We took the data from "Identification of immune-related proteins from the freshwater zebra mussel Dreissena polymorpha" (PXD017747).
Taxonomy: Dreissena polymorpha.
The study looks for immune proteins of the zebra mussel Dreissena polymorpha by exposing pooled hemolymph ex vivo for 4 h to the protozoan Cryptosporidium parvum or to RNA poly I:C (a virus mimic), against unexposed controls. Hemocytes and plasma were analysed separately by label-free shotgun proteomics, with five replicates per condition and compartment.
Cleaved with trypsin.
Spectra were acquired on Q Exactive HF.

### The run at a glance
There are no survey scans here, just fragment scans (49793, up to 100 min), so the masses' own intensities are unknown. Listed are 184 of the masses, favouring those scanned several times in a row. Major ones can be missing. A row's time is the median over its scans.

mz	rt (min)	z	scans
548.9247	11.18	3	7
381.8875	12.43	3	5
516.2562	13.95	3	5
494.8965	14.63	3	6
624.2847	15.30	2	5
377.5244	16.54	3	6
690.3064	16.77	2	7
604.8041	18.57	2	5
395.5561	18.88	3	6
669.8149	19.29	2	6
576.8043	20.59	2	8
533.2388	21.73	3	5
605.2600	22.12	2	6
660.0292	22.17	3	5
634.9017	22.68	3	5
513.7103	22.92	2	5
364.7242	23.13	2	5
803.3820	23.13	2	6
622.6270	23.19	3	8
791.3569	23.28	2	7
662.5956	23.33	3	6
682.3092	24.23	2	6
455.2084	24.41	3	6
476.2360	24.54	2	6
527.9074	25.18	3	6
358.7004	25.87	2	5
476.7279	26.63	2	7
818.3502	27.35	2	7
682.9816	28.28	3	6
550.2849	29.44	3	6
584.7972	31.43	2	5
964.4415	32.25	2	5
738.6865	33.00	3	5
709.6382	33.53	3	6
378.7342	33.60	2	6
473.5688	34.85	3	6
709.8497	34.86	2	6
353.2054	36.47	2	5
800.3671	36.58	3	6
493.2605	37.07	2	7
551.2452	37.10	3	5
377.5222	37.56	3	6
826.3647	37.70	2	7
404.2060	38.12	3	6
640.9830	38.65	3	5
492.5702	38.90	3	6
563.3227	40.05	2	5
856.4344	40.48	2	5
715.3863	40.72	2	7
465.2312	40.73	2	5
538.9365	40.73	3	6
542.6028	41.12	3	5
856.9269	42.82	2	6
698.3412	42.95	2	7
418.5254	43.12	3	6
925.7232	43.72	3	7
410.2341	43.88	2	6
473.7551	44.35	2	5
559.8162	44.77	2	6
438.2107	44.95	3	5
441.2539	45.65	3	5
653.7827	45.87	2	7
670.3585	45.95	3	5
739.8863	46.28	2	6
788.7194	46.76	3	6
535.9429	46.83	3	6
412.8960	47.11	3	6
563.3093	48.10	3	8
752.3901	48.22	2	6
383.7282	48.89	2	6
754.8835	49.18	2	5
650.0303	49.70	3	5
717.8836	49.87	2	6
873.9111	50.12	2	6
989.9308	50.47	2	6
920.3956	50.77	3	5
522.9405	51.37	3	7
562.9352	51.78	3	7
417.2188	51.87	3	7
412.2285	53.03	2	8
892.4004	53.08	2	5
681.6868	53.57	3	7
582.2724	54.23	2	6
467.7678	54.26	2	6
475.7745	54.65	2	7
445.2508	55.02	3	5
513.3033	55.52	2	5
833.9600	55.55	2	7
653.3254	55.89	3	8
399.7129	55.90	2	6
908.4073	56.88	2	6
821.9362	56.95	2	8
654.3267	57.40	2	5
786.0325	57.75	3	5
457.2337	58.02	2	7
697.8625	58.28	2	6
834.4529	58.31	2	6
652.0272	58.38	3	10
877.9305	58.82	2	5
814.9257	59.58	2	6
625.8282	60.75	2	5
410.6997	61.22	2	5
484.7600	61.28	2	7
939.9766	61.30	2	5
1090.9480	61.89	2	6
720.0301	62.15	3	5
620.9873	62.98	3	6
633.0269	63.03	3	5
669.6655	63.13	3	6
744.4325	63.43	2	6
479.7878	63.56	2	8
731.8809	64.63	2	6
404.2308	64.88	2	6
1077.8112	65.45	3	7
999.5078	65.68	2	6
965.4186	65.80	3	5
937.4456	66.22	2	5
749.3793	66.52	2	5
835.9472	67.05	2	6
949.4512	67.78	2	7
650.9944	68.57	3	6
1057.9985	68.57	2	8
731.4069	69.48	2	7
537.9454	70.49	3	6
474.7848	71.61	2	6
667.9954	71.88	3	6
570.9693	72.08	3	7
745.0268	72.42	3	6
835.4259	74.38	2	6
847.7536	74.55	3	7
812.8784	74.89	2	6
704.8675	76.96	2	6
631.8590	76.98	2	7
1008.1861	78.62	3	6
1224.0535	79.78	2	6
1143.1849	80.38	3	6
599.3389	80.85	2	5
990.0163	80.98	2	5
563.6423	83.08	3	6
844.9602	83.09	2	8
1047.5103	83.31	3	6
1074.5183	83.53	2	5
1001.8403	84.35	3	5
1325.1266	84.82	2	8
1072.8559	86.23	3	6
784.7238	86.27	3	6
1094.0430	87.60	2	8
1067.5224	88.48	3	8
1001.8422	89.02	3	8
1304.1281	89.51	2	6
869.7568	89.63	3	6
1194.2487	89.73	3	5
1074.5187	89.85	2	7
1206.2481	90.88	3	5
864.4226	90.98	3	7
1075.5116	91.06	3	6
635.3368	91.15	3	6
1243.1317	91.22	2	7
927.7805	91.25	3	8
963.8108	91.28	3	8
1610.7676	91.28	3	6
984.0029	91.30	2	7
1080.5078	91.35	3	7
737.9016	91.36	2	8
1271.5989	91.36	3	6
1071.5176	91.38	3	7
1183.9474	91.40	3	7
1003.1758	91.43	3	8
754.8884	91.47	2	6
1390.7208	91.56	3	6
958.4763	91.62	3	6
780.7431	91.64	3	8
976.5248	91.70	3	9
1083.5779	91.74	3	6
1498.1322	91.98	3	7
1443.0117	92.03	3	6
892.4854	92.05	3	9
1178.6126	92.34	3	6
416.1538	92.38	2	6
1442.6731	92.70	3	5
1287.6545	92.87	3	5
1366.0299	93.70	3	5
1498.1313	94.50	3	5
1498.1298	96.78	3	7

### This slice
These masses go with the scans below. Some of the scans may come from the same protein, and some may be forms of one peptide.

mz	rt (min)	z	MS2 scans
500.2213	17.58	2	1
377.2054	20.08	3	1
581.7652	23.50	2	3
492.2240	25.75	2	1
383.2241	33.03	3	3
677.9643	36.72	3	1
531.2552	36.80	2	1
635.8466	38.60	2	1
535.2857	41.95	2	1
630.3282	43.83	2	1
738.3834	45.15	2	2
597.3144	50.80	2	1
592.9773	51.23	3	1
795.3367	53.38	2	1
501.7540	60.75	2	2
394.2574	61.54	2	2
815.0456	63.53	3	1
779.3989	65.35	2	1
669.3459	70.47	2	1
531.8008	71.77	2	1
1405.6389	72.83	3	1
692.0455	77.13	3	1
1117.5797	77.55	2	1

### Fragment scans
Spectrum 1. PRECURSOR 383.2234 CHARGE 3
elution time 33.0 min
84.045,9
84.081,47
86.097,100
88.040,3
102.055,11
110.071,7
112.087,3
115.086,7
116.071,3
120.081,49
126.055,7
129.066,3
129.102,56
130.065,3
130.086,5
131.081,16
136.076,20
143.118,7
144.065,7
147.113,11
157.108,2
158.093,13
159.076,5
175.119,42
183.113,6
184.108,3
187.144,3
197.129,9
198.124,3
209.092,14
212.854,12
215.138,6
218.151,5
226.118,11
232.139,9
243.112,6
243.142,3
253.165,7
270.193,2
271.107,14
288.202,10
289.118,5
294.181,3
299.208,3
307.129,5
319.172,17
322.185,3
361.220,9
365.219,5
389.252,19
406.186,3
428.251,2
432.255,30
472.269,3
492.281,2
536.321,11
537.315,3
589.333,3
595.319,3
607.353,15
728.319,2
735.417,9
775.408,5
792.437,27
Peptide matches: no confident match

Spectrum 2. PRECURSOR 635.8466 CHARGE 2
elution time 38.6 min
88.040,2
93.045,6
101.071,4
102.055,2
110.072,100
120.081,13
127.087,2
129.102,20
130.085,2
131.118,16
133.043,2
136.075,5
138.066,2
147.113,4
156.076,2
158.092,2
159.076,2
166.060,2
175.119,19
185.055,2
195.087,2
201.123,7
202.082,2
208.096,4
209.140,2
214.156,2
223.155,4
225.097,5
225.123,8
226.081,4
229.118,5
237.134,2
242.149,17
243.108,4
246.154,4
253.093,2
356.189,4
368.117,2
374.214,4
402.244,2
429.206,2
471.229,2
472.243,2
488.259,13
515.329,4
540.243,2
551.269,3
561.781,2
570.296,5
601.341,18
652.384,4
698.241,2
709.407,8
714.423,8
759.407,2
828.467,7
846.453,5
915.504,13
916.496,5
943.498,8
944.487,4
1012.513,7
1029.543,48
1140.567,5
Peptide matches:
  IQNSNLLNQAR	almost certain
Source protein: V-type proton ATPase subunit E (DPMN_054015, A0A9D4HSQ5)
Annotated peaks:
- y1, 175.119
- y2, 246.154
- y3, 374.214
- y4, 488.259
- y5, 601.341
- y6, 714.423
- y7, 828.467
- y8, 915.504
- y9, 1029.543
- b2, 242.149
- b3, 356.189
- y1-NH3, 158.092
- y4-NH3, 471.229
- y9-NH3, 1012.513
- y10-NH3, 1140.567
- y10-H2O^2, 570.296
- b2-NH3, 225.123
- b5-NH3, 540.243
- a2, 214.156
- internal NS, 202.082
- internal QN, 243.108
- internal NSNL, 429.206
- imm. Q, 101.071

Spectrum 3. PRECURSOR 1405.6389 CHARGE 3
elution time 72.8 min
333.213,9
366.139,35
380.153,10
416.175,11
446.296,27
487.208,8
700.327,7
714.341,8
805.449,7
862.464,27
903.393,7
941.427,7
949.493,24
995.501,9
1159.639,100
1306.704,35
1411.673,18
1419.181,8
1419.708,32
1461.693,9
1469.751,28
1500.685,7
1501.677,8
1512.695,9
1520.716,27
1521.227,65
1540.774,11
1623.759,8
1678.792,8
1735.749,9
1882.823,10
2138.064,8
Peptide matches: unknown

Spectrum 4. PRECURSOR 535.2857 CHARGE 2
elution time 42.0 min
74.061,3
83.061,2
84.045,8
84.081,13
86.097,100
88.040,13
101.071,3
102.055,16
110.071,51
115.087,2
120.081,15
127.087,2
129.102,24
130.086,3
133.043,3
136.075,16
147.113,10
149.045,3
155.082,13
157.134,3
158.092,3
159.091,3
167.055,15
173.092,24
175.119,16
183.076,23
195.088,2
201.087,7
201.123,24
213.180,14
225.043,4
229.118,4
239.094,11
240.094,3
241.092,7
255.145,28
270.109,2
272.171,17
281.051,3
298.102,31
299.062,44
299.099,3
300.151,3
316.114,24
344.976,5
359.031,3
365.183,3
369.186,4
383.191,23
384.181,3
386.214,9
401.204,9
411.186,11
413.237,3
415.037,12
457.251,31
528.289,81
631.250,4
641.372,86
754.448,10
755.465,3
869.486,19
Peptide matches:
  EADILAANPR	almost certain
Source protein: Glutathione S-transferase (DPMN_129745, A0A9D4H3T1)
Annotated peaks:
- y1, 175.119
- y2, 272.171
- y3, 386.214
- y4, 457.251
- y5, 528.289
- y6, 641.372
- y8, 869.486
- b2, 201.087
- b3, 316.114
- y1-NH3, 158.092
- y2-NH3, 255.145
- y3-NH3, 369.186
- b2-H2O, 183.076
- b3-H2O, 298.102
- b4-H2O, 411.186
- a1, 102.055
- a2, 173.092
- internal DI-CO, 201.123
- internal DI, 229.118
- internal ADIL, 413.237
- imm. E-H2O, 84.045
- imm. L/I, 86.097
- imm. D, 88.040

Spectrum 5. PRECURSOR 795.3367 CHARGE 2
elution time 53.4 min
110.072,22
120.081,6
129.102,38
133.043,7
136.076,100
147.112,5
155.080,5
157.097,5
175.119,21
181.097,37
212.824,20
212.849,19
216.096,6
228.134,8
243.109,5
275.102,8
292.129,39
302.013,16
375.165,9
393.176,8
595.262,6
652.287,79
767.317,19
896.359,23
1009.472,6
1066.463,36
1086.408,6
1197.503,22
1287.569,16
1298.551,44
Peptide matches: no reliable match

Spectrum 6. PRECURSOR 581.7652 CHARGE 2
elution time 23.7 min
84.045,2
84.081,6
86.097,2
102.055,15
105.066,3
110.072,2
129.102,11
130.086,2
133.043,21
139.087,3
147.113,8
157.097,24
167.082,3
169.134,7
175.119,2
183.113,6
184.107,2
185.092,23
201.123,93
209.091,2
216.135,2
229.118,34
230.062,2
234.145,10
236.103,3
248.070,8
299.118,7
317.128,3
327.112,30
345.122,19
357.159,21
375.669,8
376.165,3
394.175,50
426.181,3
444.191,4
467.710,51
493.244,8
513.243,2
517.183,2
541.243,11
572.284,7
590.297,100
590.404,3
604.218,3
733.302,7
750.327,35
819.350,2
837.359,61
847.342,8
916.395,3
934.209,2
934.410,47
Peptide matches:
  VEPSC[Carbamidomethyl]PVC[Carbamidomethyl]SK	almost certain
Source protein: C1q domain-containing protein (DPMN_192709, A0A9D4BFD0)
Annotated peaks:
- y1, 147.113
- y2, 234.145
- y3, 394.175
- y4, 493.244
- y5, 590.297
- y6, 750.327
- y6^2, 375.669
- y7, 837.359
- y8, 934.410
- y8^2, 467.710
- b2, 229.118
- y1-H2O, 129.102
- y1-NH3, 130.086
- y2-H2O, 216.135
- y3-H2O, 376.165
- y5-H2O, 572.284
- y6-NH3, 733.302
- y7-H2O, 819.350
- y8-H2O, 916.395
- a2, 201.123
- internal PS-CO, 157.097
- internal PS-H2O, 167.082
- internal PS, 185.092
- internal SC[Carbamidomethyl]-H2O, 230.062
- internal SC[Carbamidomethyl], 248.070
- internal PSC[Carbamidomethyl]-H2O, 327.112
- internal PSC[Carbamidomethyl], 345.122
- internal C[Carbamidomethyl]PV, 357.159
- internal SC[Carbamidomethyl]PV, 444.191
- internal PSC[Carbamidomethyl]PV, 541.243
- imm. E-H2O, 84.045
- imm. K-NH3, 84.081
- imm. E, 102.055
- imm. C(cam), 133.043

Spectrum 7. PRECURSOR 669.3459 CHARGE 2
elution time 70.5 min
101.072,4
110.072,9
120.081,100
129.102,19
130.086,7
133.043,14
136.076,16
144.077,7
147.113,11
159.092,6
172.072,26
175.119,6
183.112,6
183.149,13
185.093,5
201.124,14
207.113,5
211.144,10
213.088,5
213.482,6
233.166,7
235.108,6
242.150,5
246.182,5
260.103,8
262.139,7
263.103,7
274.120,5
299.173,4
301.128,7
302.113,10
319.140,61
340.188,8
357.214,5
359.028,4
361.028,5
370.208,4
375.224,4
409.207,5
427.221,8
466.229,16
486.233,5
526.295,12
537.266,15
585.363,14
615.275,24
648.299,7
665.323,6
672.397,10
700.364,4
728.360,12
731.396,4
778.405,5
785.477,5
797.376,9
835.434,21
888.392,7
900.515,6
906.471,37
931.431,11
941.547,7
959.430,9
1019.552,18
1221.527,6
Peptide matches:
  NGFIAGIQAGFDK	almost certain
Source protein: Uncharacterized protein (DPMN_165469, A0A9D4EVD6)
Annotated peaks:
- y1, 147.113
- y2, 262.139
- y3, 409.207
- y4, 466.229
- y5, 537.266
- y6, 665.323
- y7, 778.405
- y8, 835.434
- y9, 906.471
- y10, 1019.552
- b2, 172.072
- b3, 319.140
- y1-H2O, 129.102
- y1-NH3, 130.086
- y6-NH3, 648.299
- b3-H2O, 301.128
- b3-NH3, 302.113
- b5-NH3, 486.233
- a2, 144.077
- internal FD-CO, 235.108
- internal IQ, 242.150
- internal FD, 263.103
- internal GIQ, 299.173
- internal AGIQ, 370.208
- imm. Q, 101.072
- imm. F, 120.081

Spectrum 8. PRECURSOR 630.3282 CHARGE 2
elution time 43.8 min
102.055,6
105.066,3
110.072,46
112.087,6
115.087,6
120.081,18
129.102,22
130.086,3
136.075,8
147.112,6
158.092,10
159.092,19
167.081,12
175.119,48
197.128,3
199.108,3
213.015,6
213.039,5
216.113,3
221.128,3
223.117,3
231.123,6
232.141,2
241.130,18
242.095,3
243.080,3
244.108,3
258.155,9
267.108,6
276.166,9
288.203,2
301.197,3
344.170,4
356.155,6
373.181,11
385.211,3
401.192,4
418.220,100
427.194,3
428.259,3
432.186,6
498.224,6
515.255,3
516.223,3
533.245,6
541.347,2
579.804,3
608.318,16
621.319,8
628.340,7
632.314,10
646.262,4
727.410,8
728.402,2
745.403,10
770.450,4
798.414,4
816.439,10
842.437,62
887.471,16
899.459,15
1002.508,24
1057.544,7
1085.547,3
Peptide matches:
  TRDAALVDGWR	almost certain
Source protein: Uncharacterized protein (DPMN_165469, A0A9D4EVD6)
Annotated peaks:
- y1, 175.119
- y3, 418.220
- y4, 533.245
- y5, 632.314
- y6, 745.403
- y7, 816.439
- y8, 887.471
- y9, 1002.508
- y10^2, 579.804
- b2, 258.155
- b3, 373.181
- b5, 515.255
- b6, 628.340
- b7, 727.410
- b8, 842.437
- b9, 899.459
- b10, 1085.547
- y1-NH3, 158.092
- y2-NH3, 344.170
- y3-NH3, 401.192
- y4-NH3, 516.223
- b2-NH3, 241.130
- b3-NH3, 356.155
- b4-NH3, 427.194
- b5-NH3, 498.224
- a10, 1057.544
- p-H2O^2, 621.319
- internal GW-CO, 216.113
- internal GW, 244.108
- internal LVDG, 385.211
- imm. R-NH3, 112.087
- imm. W, 159.092

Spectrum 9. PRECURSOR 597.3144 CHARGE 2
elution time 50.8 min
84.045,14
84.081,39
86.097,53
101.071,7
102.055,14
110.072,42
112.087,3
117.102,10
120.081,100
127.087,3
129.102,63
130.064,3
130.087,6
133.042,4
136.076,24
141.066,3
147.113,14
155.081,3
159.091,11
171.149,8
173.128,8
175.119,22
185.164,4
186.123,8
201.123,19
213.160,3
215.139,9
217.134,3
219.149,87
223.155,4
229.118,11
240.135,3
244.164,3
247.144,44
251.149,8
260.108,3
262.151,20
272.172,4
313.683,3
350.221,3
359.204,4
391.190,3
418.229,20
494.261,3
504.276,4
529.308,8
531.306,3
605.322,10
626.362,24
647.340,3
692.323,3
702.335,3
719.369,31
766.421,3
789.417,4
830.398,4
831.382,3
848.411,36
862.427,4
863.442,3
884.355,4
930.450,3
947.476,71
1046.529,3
Peptide matches:
  FVVENTLESR	almost certain
Source protein: V-type proton ATPase subunit E (DPMN_054015, A0A9D4HSQ5)
Annotated peaks:
- y1, 175.119
- y2, 262.151
- y3, 391.190
- y4, 504.276
- y5, 605.322
- y6, 719.369
- y7, 848.411
- y8, 947.476
- b2, 247.144
- y6-NH3, 702.335
- y7-H2O, 830.398
- y7-NH3, 831.382
- y8-NH3, 930.450
- a2, 219.149
- internal VE-CO, 201.123
- internal TL, 215.139
- internal VE, 229.118
- imm. E-H2O, 84.045
- imm. L/I, 86.097
- imm. E, 102.055
- imm. R-NH3, 112.087
- imm. F, 120.081

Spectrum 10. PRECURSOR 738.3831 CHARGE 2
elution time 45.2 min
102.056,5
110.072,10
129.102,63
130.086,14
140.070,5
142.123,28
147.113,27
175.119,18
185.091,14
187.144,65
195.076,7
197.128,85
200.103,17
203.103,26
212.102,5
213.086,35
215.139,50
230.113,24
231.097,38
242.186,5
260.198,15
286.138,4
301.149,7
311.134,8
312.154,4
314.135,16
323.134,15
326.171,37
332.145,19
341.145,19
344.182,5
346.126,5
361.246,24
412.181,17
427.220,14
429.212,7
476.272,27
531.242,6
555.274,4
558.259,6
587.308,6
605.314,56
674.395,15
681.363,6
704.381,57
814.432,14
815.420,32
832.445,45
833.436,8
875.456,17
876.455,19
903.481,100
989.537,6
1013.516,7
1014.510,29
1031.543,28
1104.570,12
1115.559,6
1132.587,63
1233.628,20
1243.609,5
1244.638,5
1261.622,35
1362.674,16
Peptide matches:
  ITETQAQVEDTLK	almost certain
Source protein: C1q domain-containing protein (DPMN_192709, A0A9D4BFD0)
Annotated peaks:
- y1, 147.113
- y2, 260.198
- y3, 361.246
- y4, 476.272
- y5, 605.314
- y6, 704.381
- y7, 832.445
- y8, 903.481
- y9, 1031.543
- y10, 1132.587
- y11, 1261.622
- y12, 1362.674
- b2, 215.139
- b3, 344.182
- y1-H2O, 129.102
- y1-NH3, 130.086
- y2-H2O, 242.186
- y5-H2O, 587.308
- y7-H2O, 814.432
- y7-NH3, 815.420
- y9-H2O, 1013.516
- y9-NH3, 1014.510
- y10-NH3, 1115.559
- y11-H2O, 1243.609
- b2-H2O, 197.128
- b3-H2O, 326.171
- b4-H2O, 427.220
- b5-H2O, 555.274
- a2, 187.144
- internal QA, 200.103
- internal TE-CO, 203.103
- internal TQ-H2O, 212.102
- internal TE-H2O, 213.086
- internal TQ, 230.113
- internal TE, 231.097
- internal TQA, 301.149
- internal TET-H2O, 314.135
- internal TET, 332.145
- internal EDT, 346.126
- internal TQAQ, 429.212
- imm. E, 102.056

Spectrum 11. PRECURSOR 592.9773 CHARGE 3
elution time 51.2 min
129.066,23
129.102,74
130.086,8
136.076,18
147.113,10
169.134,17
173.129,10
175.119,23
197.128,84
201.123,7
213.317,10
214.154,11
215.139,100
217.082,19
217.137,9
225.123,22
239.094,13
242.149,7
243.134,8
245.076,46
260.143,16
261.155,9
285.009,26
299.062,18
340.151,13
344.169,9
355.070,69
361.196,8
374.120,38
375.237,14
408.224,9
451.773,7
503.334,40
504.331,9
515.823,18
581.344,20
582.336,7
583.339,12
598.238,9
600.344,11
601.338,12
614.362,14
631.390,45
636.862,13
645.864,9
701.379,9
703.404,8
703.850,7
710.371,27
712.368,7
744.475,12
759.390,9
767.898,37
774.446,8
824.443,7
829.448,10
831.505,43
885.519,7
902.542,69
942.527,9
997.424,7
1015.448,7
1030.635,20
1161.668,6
Peptide matches:
  EIDEEMKASLQSLRK	almost certain
Source protein: C1q domain-containing protein (DPMN_192709, A0A9D4BFD0)
Annotated peaks:
- y1, 147.113
- y4, 503.334
- y5, 631.390
- y6, 744.475
- y7, 831.505
- y8, 902.542
- y8^2, 451.773
- y9, 1030.635
- y9^2, 515.823
- y10, 1161.668
- y10^2, 581.344
- y11^2, 645.864
- y13^2, 767.898
- y14^2, 824.443
- b2, 243.134
- y1-H2O, 129.102
- y1-NH3, 130.086
- y5-NH3, 614.362
- y8-NH3, 885.519
- y11-H2O^2, 636.862
- y12-H2O^2, 701.379
- y13-NH3^2, 759.390
- b2-H2O, 225.123
- b3-H2O, 340.151
- b5-H2O, 598.238
- b9-H2O, 1015.448
- a2, 215.139
- internal SL-CO, 173.129
- internal SL, 201.123
- internal LQ-CO, 214.154
- internal DE-CO, 217.082
- internal LQ, 242.149
- internal DE, 245.076
- internal MK, 260.143
- internal DEE, 374.120

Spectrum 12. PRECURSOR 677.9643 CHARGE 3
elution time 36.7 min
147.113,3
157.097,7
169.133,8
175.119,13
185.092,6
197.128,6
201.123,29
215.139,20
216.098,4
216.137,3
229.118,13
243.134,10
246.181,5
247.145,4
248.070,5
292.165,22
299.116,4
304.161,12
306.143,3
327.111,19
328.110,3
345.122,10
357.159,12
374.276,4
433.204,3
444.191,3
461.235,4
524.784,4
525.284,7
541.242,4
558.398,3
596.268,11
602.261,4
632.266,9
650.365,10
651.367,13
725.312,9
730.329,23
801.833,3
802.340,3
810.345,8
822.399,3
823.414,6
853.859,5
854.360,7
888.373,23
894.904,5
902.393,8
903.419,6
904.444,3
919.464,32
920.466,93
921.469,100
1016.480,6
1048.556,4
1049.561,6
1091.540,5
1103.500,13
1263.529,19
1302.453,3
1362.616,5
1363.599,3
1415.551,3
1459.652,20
Relative to scan 6, the neutral mass is about 869.36 Da heavier. The peaks in common include that scan's b2. Shifted by that mass, divided by the ion's charge: scan 6's y2 to 1103.500 (y8 here), y3 to 1263.529 (y9 here), y5 to 1459.652 (y11 here), y6^2 to 810.345 (y12^2 here), y8^2 to 902.393 (y14^2 here).
Peptide matches:
  VEPSC[Carbamidomethyl]PVC[Carbamidomethyl]SKYEYEER	almost certain
Source protein: C1q domain-containing protein (DPMN_192709, A0A9D4BFD0)
Annotated peaks:
- y1, 175.119
- y2, 304.161
- y3, 433.204
- y4, 596.268
- y5, 725.312
- y6, 888.373
- y8, 1103.500
- y9, 1263.529
- y9^2, 632.266
- y11, 1459.652
- y11^2, 730.329
- y12^2, 810.345
- y13^2, 853.859
- y14^2, 902.393
- b2, 229.118
- y12-NH3^2, 801.833
- a2, 201.123
- internal PSC[Carbamidomethyl]-H2O, 327.111
- internal PSC[Carbamidomethyl], 345.122
- internal C[Carbamidomethyl]PV, 357.159
- internal SC[Carbamidomethyl]PV, 444.191
- internal PSC[Carbamidomethyl]PV, 541.242
- y12-NH3^2+i, 802.340
- y13^2+i, 854.360

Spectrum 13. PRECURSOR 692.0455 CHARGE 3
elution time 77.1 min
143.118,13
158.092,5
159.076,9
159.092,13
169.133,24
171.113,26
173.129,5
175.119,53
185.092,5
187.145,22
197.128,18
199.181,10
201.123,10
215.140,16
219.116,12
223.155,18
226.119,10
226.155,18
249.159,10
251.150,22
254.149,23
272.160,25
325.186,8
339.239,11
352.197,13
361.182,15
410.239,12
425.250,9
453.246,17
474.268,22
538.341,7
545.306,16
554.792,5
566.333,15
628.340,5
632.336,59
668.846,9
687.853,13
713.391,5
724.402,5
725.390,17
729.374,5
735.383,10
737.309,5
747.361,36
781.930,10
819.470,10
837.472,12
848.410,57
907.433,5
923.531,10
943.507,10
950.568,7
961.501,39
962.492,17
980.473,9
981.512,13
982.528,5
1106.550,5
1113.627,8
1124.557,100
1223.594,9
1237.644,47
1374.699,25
Peptide matches:
  LGTLTTLHIYLTDSALADR	almost certain
Source protein: Uncharacterized protein (DPMN_165469, A0A9D4EVD6)
Annotated peaks:
- y1, 175.119
- y3, 361.182
- y4, 474.268
- y5, 545.306
- y6, 632.336
- y7, 747.361
- y8, 848.410
- y9, 961.501
- y10, 1124.557
- y11, 1237.644
- y12, 1374.699
- y12^2, 687.853
- b2, 171.113
- b3, 272.160
- b9, 950.568
- b10, 1113.627
- y1-NH3, 158.092
- y10-H2O, 1106.550
- y13-H2O^2, 735.383
- y17-H2O^2, 943.507
- b3-H2O, 254.149
- b8-H2O, 819.470
- b8-H2O^2, 410.239
- a2, 143.118
- internal GT, 159.076
- internal TL-CO, 187.145
- internal TL-H2O, 197.128
- internal TL, 215.140
- internal LH-CO, 223.155
- internal LH, 251.150
- internal TLH, 352.197
- internal TTLH, 453.246

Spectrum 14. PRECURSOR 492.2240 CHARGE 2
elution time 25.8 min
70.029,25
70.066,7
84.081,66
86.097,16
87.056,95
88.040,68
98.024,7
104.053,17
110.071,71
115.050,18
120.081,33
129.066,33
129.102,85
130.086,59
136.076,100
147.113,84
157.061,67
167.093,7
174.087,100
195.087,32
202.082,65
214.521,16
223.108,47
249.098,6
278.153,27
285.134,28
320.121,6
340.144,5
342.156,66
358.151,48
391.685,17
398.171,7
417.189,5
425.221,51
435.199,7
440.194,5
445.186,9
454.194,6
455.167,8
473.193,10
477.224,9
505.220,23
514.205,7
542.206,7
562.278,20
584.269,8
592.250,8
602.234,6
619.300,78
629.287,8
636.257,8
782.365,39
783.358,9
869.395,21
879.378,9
Peptide matches:
  NSYGHFMK	almost certain
Source protein: Uncharacterized protein (DPMN_165469, A0A9D4EVD6)
Annotated peaks:
- y1, 147.113
- y2, 278.153
- y3, 425.221
- y4, 562.278
- y5, 619.300
- y6, 782.365
- y6^2, 391.685
- y7, 869.395
- y7^2, 435.199
- b2, 202.082
- y1-H2O, 129.102
- y1-NH3, 130.086
- a1, 87.056
- a2, 174.087
- internal GH-CO, 167.093
- internal GH, 195.087
- internal HF, 285.134
- internal GHF, 342.156
- internal YGH, 358.151
- internal SYGH, 445.186
- internal GHFM, 473.193
- internal YGHF, 505.220
- imm. K-NH3, 84.081
- imm. M, 104.053
- imm. H, 110.071
- imm. F, 120.081
- imm. Y, 136.076

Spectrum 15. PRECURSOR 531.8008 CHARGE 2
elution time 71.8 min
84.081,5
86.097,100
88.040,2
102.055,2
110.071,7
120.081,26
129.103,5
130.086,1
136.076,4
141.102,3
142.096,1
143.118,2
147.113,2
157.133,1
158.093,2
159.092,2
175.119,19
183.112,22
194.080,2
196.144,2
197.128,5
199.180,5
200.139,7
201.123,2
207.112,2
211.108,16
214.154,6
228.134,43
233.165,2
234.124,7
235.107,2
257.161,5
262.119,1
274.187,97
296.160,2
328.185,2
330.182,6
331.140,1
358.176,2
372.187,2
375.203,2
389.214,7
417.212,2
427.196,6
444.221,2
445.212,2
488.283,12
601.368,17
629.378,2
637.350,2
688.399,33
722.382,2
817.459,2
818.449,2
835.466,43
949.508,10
Peptide matches:
  LNFSIVDVR	almost certain
Source protein: NAD-dependent epimerase/dehydratase domain-containing protein (DPMN_002050, A0A9D4MLH6)
Annotated peaks:
- y1, 175.119
- y2, 274.187
- y3, 389.214
- y4, 488.283
- y5, 601.368
- y6, 688.399
- y7, 835.466
- y8, 949.508
- b2, 228.134
- b3, 375.203
- y1-NH3, 158.093
- y2-NH3, 257.161
- y3-NH3, 372.187
- y7-H2O, 817.459
- y7-NH3, 818.449
- b2-NH3, 211.108
- b3-NH3, 358.176
- b4-H2O, 444.221
- b4-NH3, 445.212
- a2, 200.139
- internal SI-H2O, 183.112
- internal SI, 201.123
- internal FS-CO, 207.112
- internal NF-CO, 234.124
- internal FS, 235.107
- internal NF, 262.119
- internal IVD, 328.185
- imm. L/I, 86.097
- imm. D, 88.040
- imm. F, 120.081

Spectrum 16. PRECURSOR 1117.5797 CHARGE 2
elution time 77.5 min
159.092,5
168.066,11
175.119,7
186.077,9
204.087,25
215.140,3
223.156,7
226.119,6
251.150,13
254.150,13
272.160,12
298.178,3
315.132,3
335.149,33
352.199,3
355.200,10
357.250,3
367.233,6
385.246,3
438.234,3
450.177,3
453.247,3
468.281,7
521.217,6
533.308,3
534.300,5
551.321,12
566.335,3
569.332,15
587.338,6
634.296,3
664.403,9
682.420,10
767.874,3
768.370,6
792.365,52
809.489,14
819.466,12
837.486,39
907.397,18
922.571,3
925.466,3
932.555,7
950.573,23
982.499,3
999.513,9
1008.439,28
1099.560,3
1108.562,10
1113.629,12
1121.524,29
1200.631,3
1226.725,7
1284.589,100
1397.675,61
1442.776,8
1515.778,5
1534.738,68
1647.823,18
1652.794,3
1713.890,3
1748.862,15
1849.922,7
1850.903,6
Compared with scan 13, the neutral mass is about 160.03 Da heavier. Shared peaks include scan 13's b3, b9 and b10. Shifted by that mass: that scan's y1 to 335.149 (y2 here), y3 to 521.217 (y4 here), y4 to 634.296 (y5 here), y6 to 792.365 (y7 here), y7 to 907.397 (y8 here).
Peptide matches:
  LGTLTTLHIYLTDSALADRC[Carbamidomethyl]	almost certain
Source protein: Uncharacterized protein (DPMN_165469, A0A9D4EVD6)
Annotated peaks:
- y2, 335.149
- y3, 450.177
- y4, 521.217
- y5, 634.296
- y7, 792.365
- y8, 907.397
- y9, 1008.439
- y10, 1121.524
- y11, 1284.589
- y12, 1397.675
- y13, 1534.738
- y13^2, 767.874
- y14, 1647.823
- y15, 1748.862
- y16, 1849.922
- y16^2, 925.466
- b3, 272.160
- b4, 385.246
- b6, 587.338
- b8, 837.486
- b9, 950.573
- b10, 1113.629
- b11, 1226.725
- b13, 1442.776
- b3-H2O, 254.150
- b4-H2O, 367.233
- b5-H2O, 468.281
- b6-H2O, 569.332
- b7-H2O, 682.420
- b8-H2O, 819.466
- b9-H2O, 932.555
- a4, 357.250
- a8, 809.489
- a9, 922.571
- p-H2O^2, 1108.562
- internal TL, 215.140
- internal LH-CO, 223.156
- internal LH, 251.150
- internal TLH, 352.199
- internal TTLH, 453.247

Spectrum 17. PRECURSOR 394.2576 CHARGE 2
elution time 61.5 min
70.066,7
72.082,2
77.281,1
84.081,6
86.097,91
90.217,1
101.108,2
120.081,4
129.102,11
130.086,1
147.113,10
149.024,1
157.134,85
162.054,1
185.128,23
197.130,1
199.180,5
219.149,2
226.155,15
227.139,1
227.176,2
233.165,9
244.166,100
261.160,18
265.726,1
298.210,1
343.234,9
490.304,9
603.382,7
Peptide matches:
  ALLFVPK	almost certain
Source protein: Histidine kinase/HSP90-like ATPase domain-containing protein (DPMN_094843, A0A9D4L5F0)
Annotated peaks:
- y1, 147.113
- y2, 244.166
- y3, 343.234
- y4, 490.304
- y5, 603.382
- b2, 185.128
- b3, 298.210
- y1-H2O, 129.102
- y1-NH3, 130.086
- y2-H2O, 226.155
- y2-NH3, 227.139
- a2, 157.134
- internal VP, 197.130
- internal LL-CO, 199.180
- internal LL, 227.176
- internal LF-CO, 233.165
- internal LF, 261.160
- imm. P, 70.066
- imm. V, 72.082
- imm. K-NH3, 84.081
- imm. L/I, 86.097
- imm. K, 101.108
- imm. F, 120.081

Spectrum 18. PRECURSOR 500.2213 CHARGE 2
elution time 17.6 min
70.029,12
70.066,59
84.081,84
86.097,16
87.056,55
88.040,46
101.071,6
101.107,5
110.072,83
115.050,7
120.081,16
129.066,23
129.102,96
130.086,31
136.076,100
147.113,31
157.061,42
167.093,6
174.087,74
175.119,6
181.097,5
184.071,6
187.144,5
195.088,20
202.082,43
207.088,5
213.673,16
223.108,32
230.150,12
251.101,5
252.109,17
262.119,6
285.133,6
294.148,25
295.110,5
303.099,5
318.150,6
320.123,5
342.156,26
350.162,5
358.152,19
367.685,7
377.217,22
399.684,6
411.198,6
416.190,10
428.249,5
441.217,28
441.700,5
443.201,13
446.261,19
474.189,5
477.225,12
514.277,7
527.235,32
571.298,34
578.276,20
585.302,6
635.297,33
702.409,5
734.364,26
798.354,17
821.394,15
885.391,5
Relative to scan 14, this peptide measures about 15.99 Da heavier. Shared peaks include that scan's b2 and y1. Shifted by that mass: that scan's y2 to 294.148, y3 to 441.217, y4 to 578.276, y5 to 635.297, y6 to 798.354.
Peptide matches:
  NSYGHFM[Oxidation]K	almost certain
Source protein: Uncharacterized protein (DPMN_165469, A0A9D4EVD6)
Annotated peaks:
- y1, 147.113
- y2, 294.148
- y3, 441.217
- y4, 578.276
- y5, 635.297
- y5^2, 318.150
- y6, 798.354
- y6^2, 399.684
- y7, 885.391
- y7^2, 443.201
- b2, 202.082
- y1-H2O, 129.102
- y1-NH3, 130.086
- y2-CH4SO, 230.150
- y3-CH4SO, 377.217
- y4-CH4SO, 514.277
- y5-CH4SO, 571.298
- y6-CH4SO, 734.364
- y6-CH4SO^2, 367.685
- y7-CH4SO, 821.394
- y7-CH4SO^2, 411.198
- b2-H2O, 184.071
- a1, 87.056
- a2, 174.087
- internal GH-CO, 167.093
- internal GH, 195.088
- internal SY-CO, 223.108
- internal SY, 251.101
- internal HF, 285.133
- internal FM[Oxidation], 295.110
- internal GHF, 342.156
- internal YGH, 358.152
- imm. K-NH3, 84.081
- imm. K, 101.107
- imm. H, 110.072
- imm. F, 120.081
- imm. Y, 136.076

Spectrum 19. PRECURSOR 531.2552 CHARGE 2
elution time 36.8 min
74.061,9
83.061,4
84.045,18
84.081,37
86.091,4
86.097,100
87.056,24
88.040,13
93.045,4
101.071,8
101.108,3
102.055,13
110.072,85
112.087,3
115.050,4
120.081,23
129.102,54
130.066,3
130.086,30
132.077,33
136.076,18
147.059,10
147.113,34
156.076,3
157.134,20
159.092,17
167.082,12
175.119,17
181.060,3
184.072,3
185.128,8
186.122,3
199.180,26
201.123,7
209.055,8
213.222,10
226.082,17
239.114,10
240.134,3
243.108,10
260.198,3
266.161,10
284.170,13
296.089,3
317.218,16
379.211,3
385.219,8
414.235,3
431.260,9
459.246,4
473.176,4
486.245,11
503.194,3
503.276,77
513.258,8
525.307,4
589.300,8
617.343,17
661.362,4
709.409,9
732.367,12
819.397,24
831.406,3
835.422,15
Peptide matches:
  NQSDWNGLK	almost certain
Source protein: Uncharacterized protein (DPMN_165469, A0A9D4EVD6)
Annotated peaks:
- y1, 147.113
- y2, 260.198
- y3, 317.218
- y4, 431.260
- y5, 617.343
- y6, 732.367
- y7, 819.397
- b2, 243.108
- y1-H2O, 129.102
- y1-NH3, 130.086
- y4-NH3, 414.235
- b2-NH3, 226.082
- a1, 87.056
- internal DWNG, 473.176
- imm. Q-NH3, 84.045
- imm. K-NH3, 84.081
- imm. L/I, 86.097
- imm. D, 88.040
- imm. Q, 101.071
- imm. K, 101.108
- imm. W, 159.092

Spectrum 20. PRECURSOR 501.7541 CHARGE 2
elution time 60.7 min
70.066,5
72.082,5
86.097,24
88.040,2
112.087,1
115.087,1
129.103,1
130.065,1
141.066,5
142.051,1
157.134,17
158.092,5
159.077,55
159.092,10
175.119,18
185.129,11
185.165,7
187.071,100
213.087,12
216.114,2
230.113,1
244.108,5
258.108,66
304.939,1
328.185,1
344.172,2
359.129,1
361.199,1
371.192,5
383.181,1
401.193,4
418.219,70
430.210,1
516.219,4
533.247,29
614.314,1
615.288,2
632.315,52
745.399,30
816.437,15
Compared with scan 8, this peptide measures about 257.15 Da lighter. Shared peaks include scan 8's y1, y3, y4, y5, y6 and y7. Shifted by that mass: that scan's b5 to 258.108 (b3 here), b6 to 371.192 (b4 here).
Peptide matches:
  DAALVDGWR	almost certain
Source protein: Uncharacterized protein (DPMN_165469, A0A9D4EVD6)
Annotated peaks:
- y1, 175.119
- y2, 361.199
- y3, 418.219
- y4, 533.247
- y5, 632.315
- y6, 745.399
- y7, 816.437
- b2, 187.071
- b3, 258.108
- b4, 371.192
- y1-NH3, 158.092
- y2-NH3, 344.172
- y3-NH3, 401.193
- y4-NH3, 516.219
- y5-NH3, 615.288
- a1, 88.040
- a2, 159.077
- a3, 230.113
- internal AL-CO, 157.134
- internal AL, 185.129
- internal GW-CO, 216.114
- internal GW, 244.108
- internal LVD, 328.185
- imm. V, 72.082
- imm. L/I, 86.097
- imm. R-NH3, 112.087
- imm. W, 159.092

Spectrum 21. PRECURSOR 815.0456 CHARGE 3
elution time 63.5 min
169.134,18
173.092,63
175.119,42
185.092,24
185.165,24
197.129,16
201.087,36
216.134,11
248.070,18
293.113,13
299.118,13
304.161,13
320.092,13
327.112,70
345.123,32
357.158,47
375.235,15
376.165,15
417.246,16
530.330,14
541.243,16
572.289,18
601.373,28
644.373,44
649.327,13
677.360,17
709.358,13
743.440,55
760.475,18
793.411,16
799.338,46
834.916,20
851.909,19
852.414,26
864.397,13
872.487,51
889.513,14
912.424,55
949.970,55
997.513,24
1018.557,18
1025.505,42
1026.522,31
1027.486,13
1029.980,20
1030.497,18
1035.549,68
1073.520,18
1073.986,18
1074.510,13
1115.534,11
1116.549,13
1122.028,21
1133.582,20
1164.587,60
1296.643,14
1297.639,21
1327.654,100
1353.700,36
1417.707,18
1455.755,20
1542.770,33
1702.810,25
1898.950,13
Peptide matches: not identified

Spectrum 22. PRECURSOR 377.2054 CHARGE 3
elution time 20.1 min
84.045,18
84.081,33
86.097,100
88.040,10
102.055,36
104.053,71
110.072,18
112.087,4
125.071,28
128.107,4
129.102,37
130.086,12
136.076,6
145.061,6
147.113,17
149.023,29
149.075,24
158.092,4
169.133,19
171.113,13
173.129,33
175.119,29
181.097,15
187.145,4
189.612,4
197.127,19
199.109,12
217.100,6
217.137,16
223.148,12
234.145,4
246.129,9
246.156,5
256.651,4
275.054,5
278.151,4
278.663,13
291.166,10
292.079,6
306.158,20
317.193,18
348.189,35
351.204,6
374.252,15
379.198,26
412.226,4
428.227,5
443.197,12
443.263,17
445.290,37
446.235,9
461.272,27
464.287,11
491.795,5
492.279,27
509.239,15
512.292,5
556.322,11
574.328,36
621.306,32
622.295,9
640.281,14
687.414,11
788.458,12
Peptide matches:
  M[Oxidation]PPTIEAARK	almost certain
Source protein: Uncharacterized protein (DPMN_165469, A0A9D4EVD6)
Annotated peaks:
- y1, 147.113
- y3, 374.252
- y4, 445.290
- y4^2, 223.148
- y5, 574.328
- y6, 687.414
- y7, 788.458
- y8^2, 443.263
- y9^2, 491.795
- b4, 443.197
- y1-H2O, 129.102
- y1-NH3, 130.086
- y5-H2O, 556.322
- y5-H2O^2, 278.663
- b2-CH4SO, 181.097
- b3-CH4SO, 278.151
- b4-CH4SO, 379.198
- b5-CH4SO, 492.279
- a2, 217.100
- internal EAAR, 428.227
- imm. E-H2O, 84.045
- imm. K-NH3, 84.081
- imm. L/I, 86.097
- imm. E, 102.055
- imm. M, 104.053
- imm. R-NH3, 112.087

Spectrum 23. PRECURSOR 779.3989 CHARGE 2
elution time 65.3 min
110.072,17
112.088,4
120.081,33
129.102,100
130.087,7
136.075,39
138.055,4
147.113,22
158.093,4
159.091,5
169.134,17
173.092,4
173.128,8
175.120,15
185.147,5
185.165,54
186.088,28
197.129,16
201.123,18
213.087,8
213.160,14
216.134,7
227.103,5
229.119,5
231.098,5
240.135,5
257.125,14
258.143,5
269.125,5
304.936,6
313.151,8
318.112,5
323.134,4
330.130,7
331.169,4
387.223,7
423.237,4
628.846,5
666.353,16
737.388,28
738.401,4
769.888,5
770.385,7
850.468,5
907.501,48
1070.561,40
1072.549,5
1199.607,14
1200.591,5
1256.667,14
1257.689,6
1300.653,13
Peptide matches: no peptide assigned
Part of the spectrum fits: ANATEYGLASGVFTR (2+, m/z 778.89): y1 175.120, b2 186.088, b3 257.125, y3 423.237, y6 666.353, y9 907.501, y10 1070.561, y11 1199.607, y12 1300.653

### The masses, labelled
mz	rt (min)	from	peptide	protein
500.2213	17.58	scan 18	NSYGHFM[Oxidation]K	Uncharacterized protein (A0A9D4EVD6)
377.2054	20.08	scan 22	M[Oxidation]PPTIEAARK	Uncharacterized protein (A0A9D4EVD6)
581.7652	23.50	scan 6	VEPSC[Carbamidomethyl]PVC[Carbamidomethyl]SK	C1q domain-containing protein (A0A9D4BFD0)
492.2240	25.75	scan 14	NSYGHFMK	Uncharacterized protein (A0A9D4EVD6)
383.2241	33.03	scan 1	unknown	-
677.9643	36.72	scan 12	VEPSC[Carbamidomethyl]PVC[Carbamidomethyl]SKYEYEER	C1q domain-containing protein (A0A9D4BFD0)
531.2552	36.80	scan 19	NQSDWNGLK	Uncharacterized protein (A0A9D4EVD6)
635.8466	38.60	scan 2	IQNSNLLNQAR	V-type proton ATPase subunit E (A0A9D4HSQ5)
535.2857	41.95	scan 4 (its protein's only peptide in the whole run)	EADILAANPR	Glutathione S-transferase (A0A9D4H3T1) (rests on one peptide)
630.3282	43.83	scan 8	TRDAALVDGWR	Uncharacterized protein (A0A9D4EVD6)
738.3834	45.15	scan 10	ITETQAQVEDTLK	C1q domain-containing protein (A0A9D4BFD0)
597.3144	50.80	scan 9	FVVENTLESR	V-type proton ATPase subunit E (A0A9D4HSQ5)
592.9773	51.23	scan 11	EIDEEMKASLQSLRK	C1q domain-containing protein (A0A9D4BFD0)
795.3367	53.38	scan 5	unknown	-
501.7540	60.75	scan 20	DAALVDGWR	Uncharacterized protein (A0A9D4EVD6)
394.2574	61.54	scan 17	ALLFVPK	Histidine kinase/HSP90-like ATPase domain-containing protein (A0A9D4L5F0)
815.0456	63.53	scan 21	unknown	-
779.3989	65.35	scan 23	unknown	-
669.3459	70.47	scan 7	NGFIAGIQAGFDK	Uncharacterized protein (A0A9D4EVD6)
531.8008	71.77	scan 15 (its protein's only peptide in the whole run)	LNFSIVDVR	NAD-dependent epimerase/dehydratase domain-containing protein (A0A9D4MLH6) (rests on one peptide)
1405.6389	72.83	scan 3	unknown	-
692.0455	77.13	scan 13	LGTLTTLHIYLTDSALADR	Uncharacterized protein (A0A9D4EVD6)
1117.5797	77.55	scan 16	LGTLTTLHIYLTDSALADRC[Carbamidomethyl]	Uncharacterized protein (A0A9D4EVD6)

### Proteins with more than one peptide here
- Scans 2 and 9: 2 peptides of V-type proton ATPase subunit E (DPMN_054015, A0A9D4HSQ5). These scans cover residues 70-80 and 192-201 of its 228 residues.
- Scans 6, 10, 11 and 12: 4 peptides of C1q domain-containing protein (DPMN_192709, A0A9D4BFD0). These scans cover residues 20-35, 54-66 and 88-102 of its 285 residues.
- Scans 7, 8, 13, 14, 16, 18, 19, 20 and 22: 8 peptides of Uncharacterized protein (DPMN_165469, A0A9D4EVD6). These scans cover residues 26-34, 51-61, 94-106, 183-192, 256-263 and 272-291 of its 291 residues.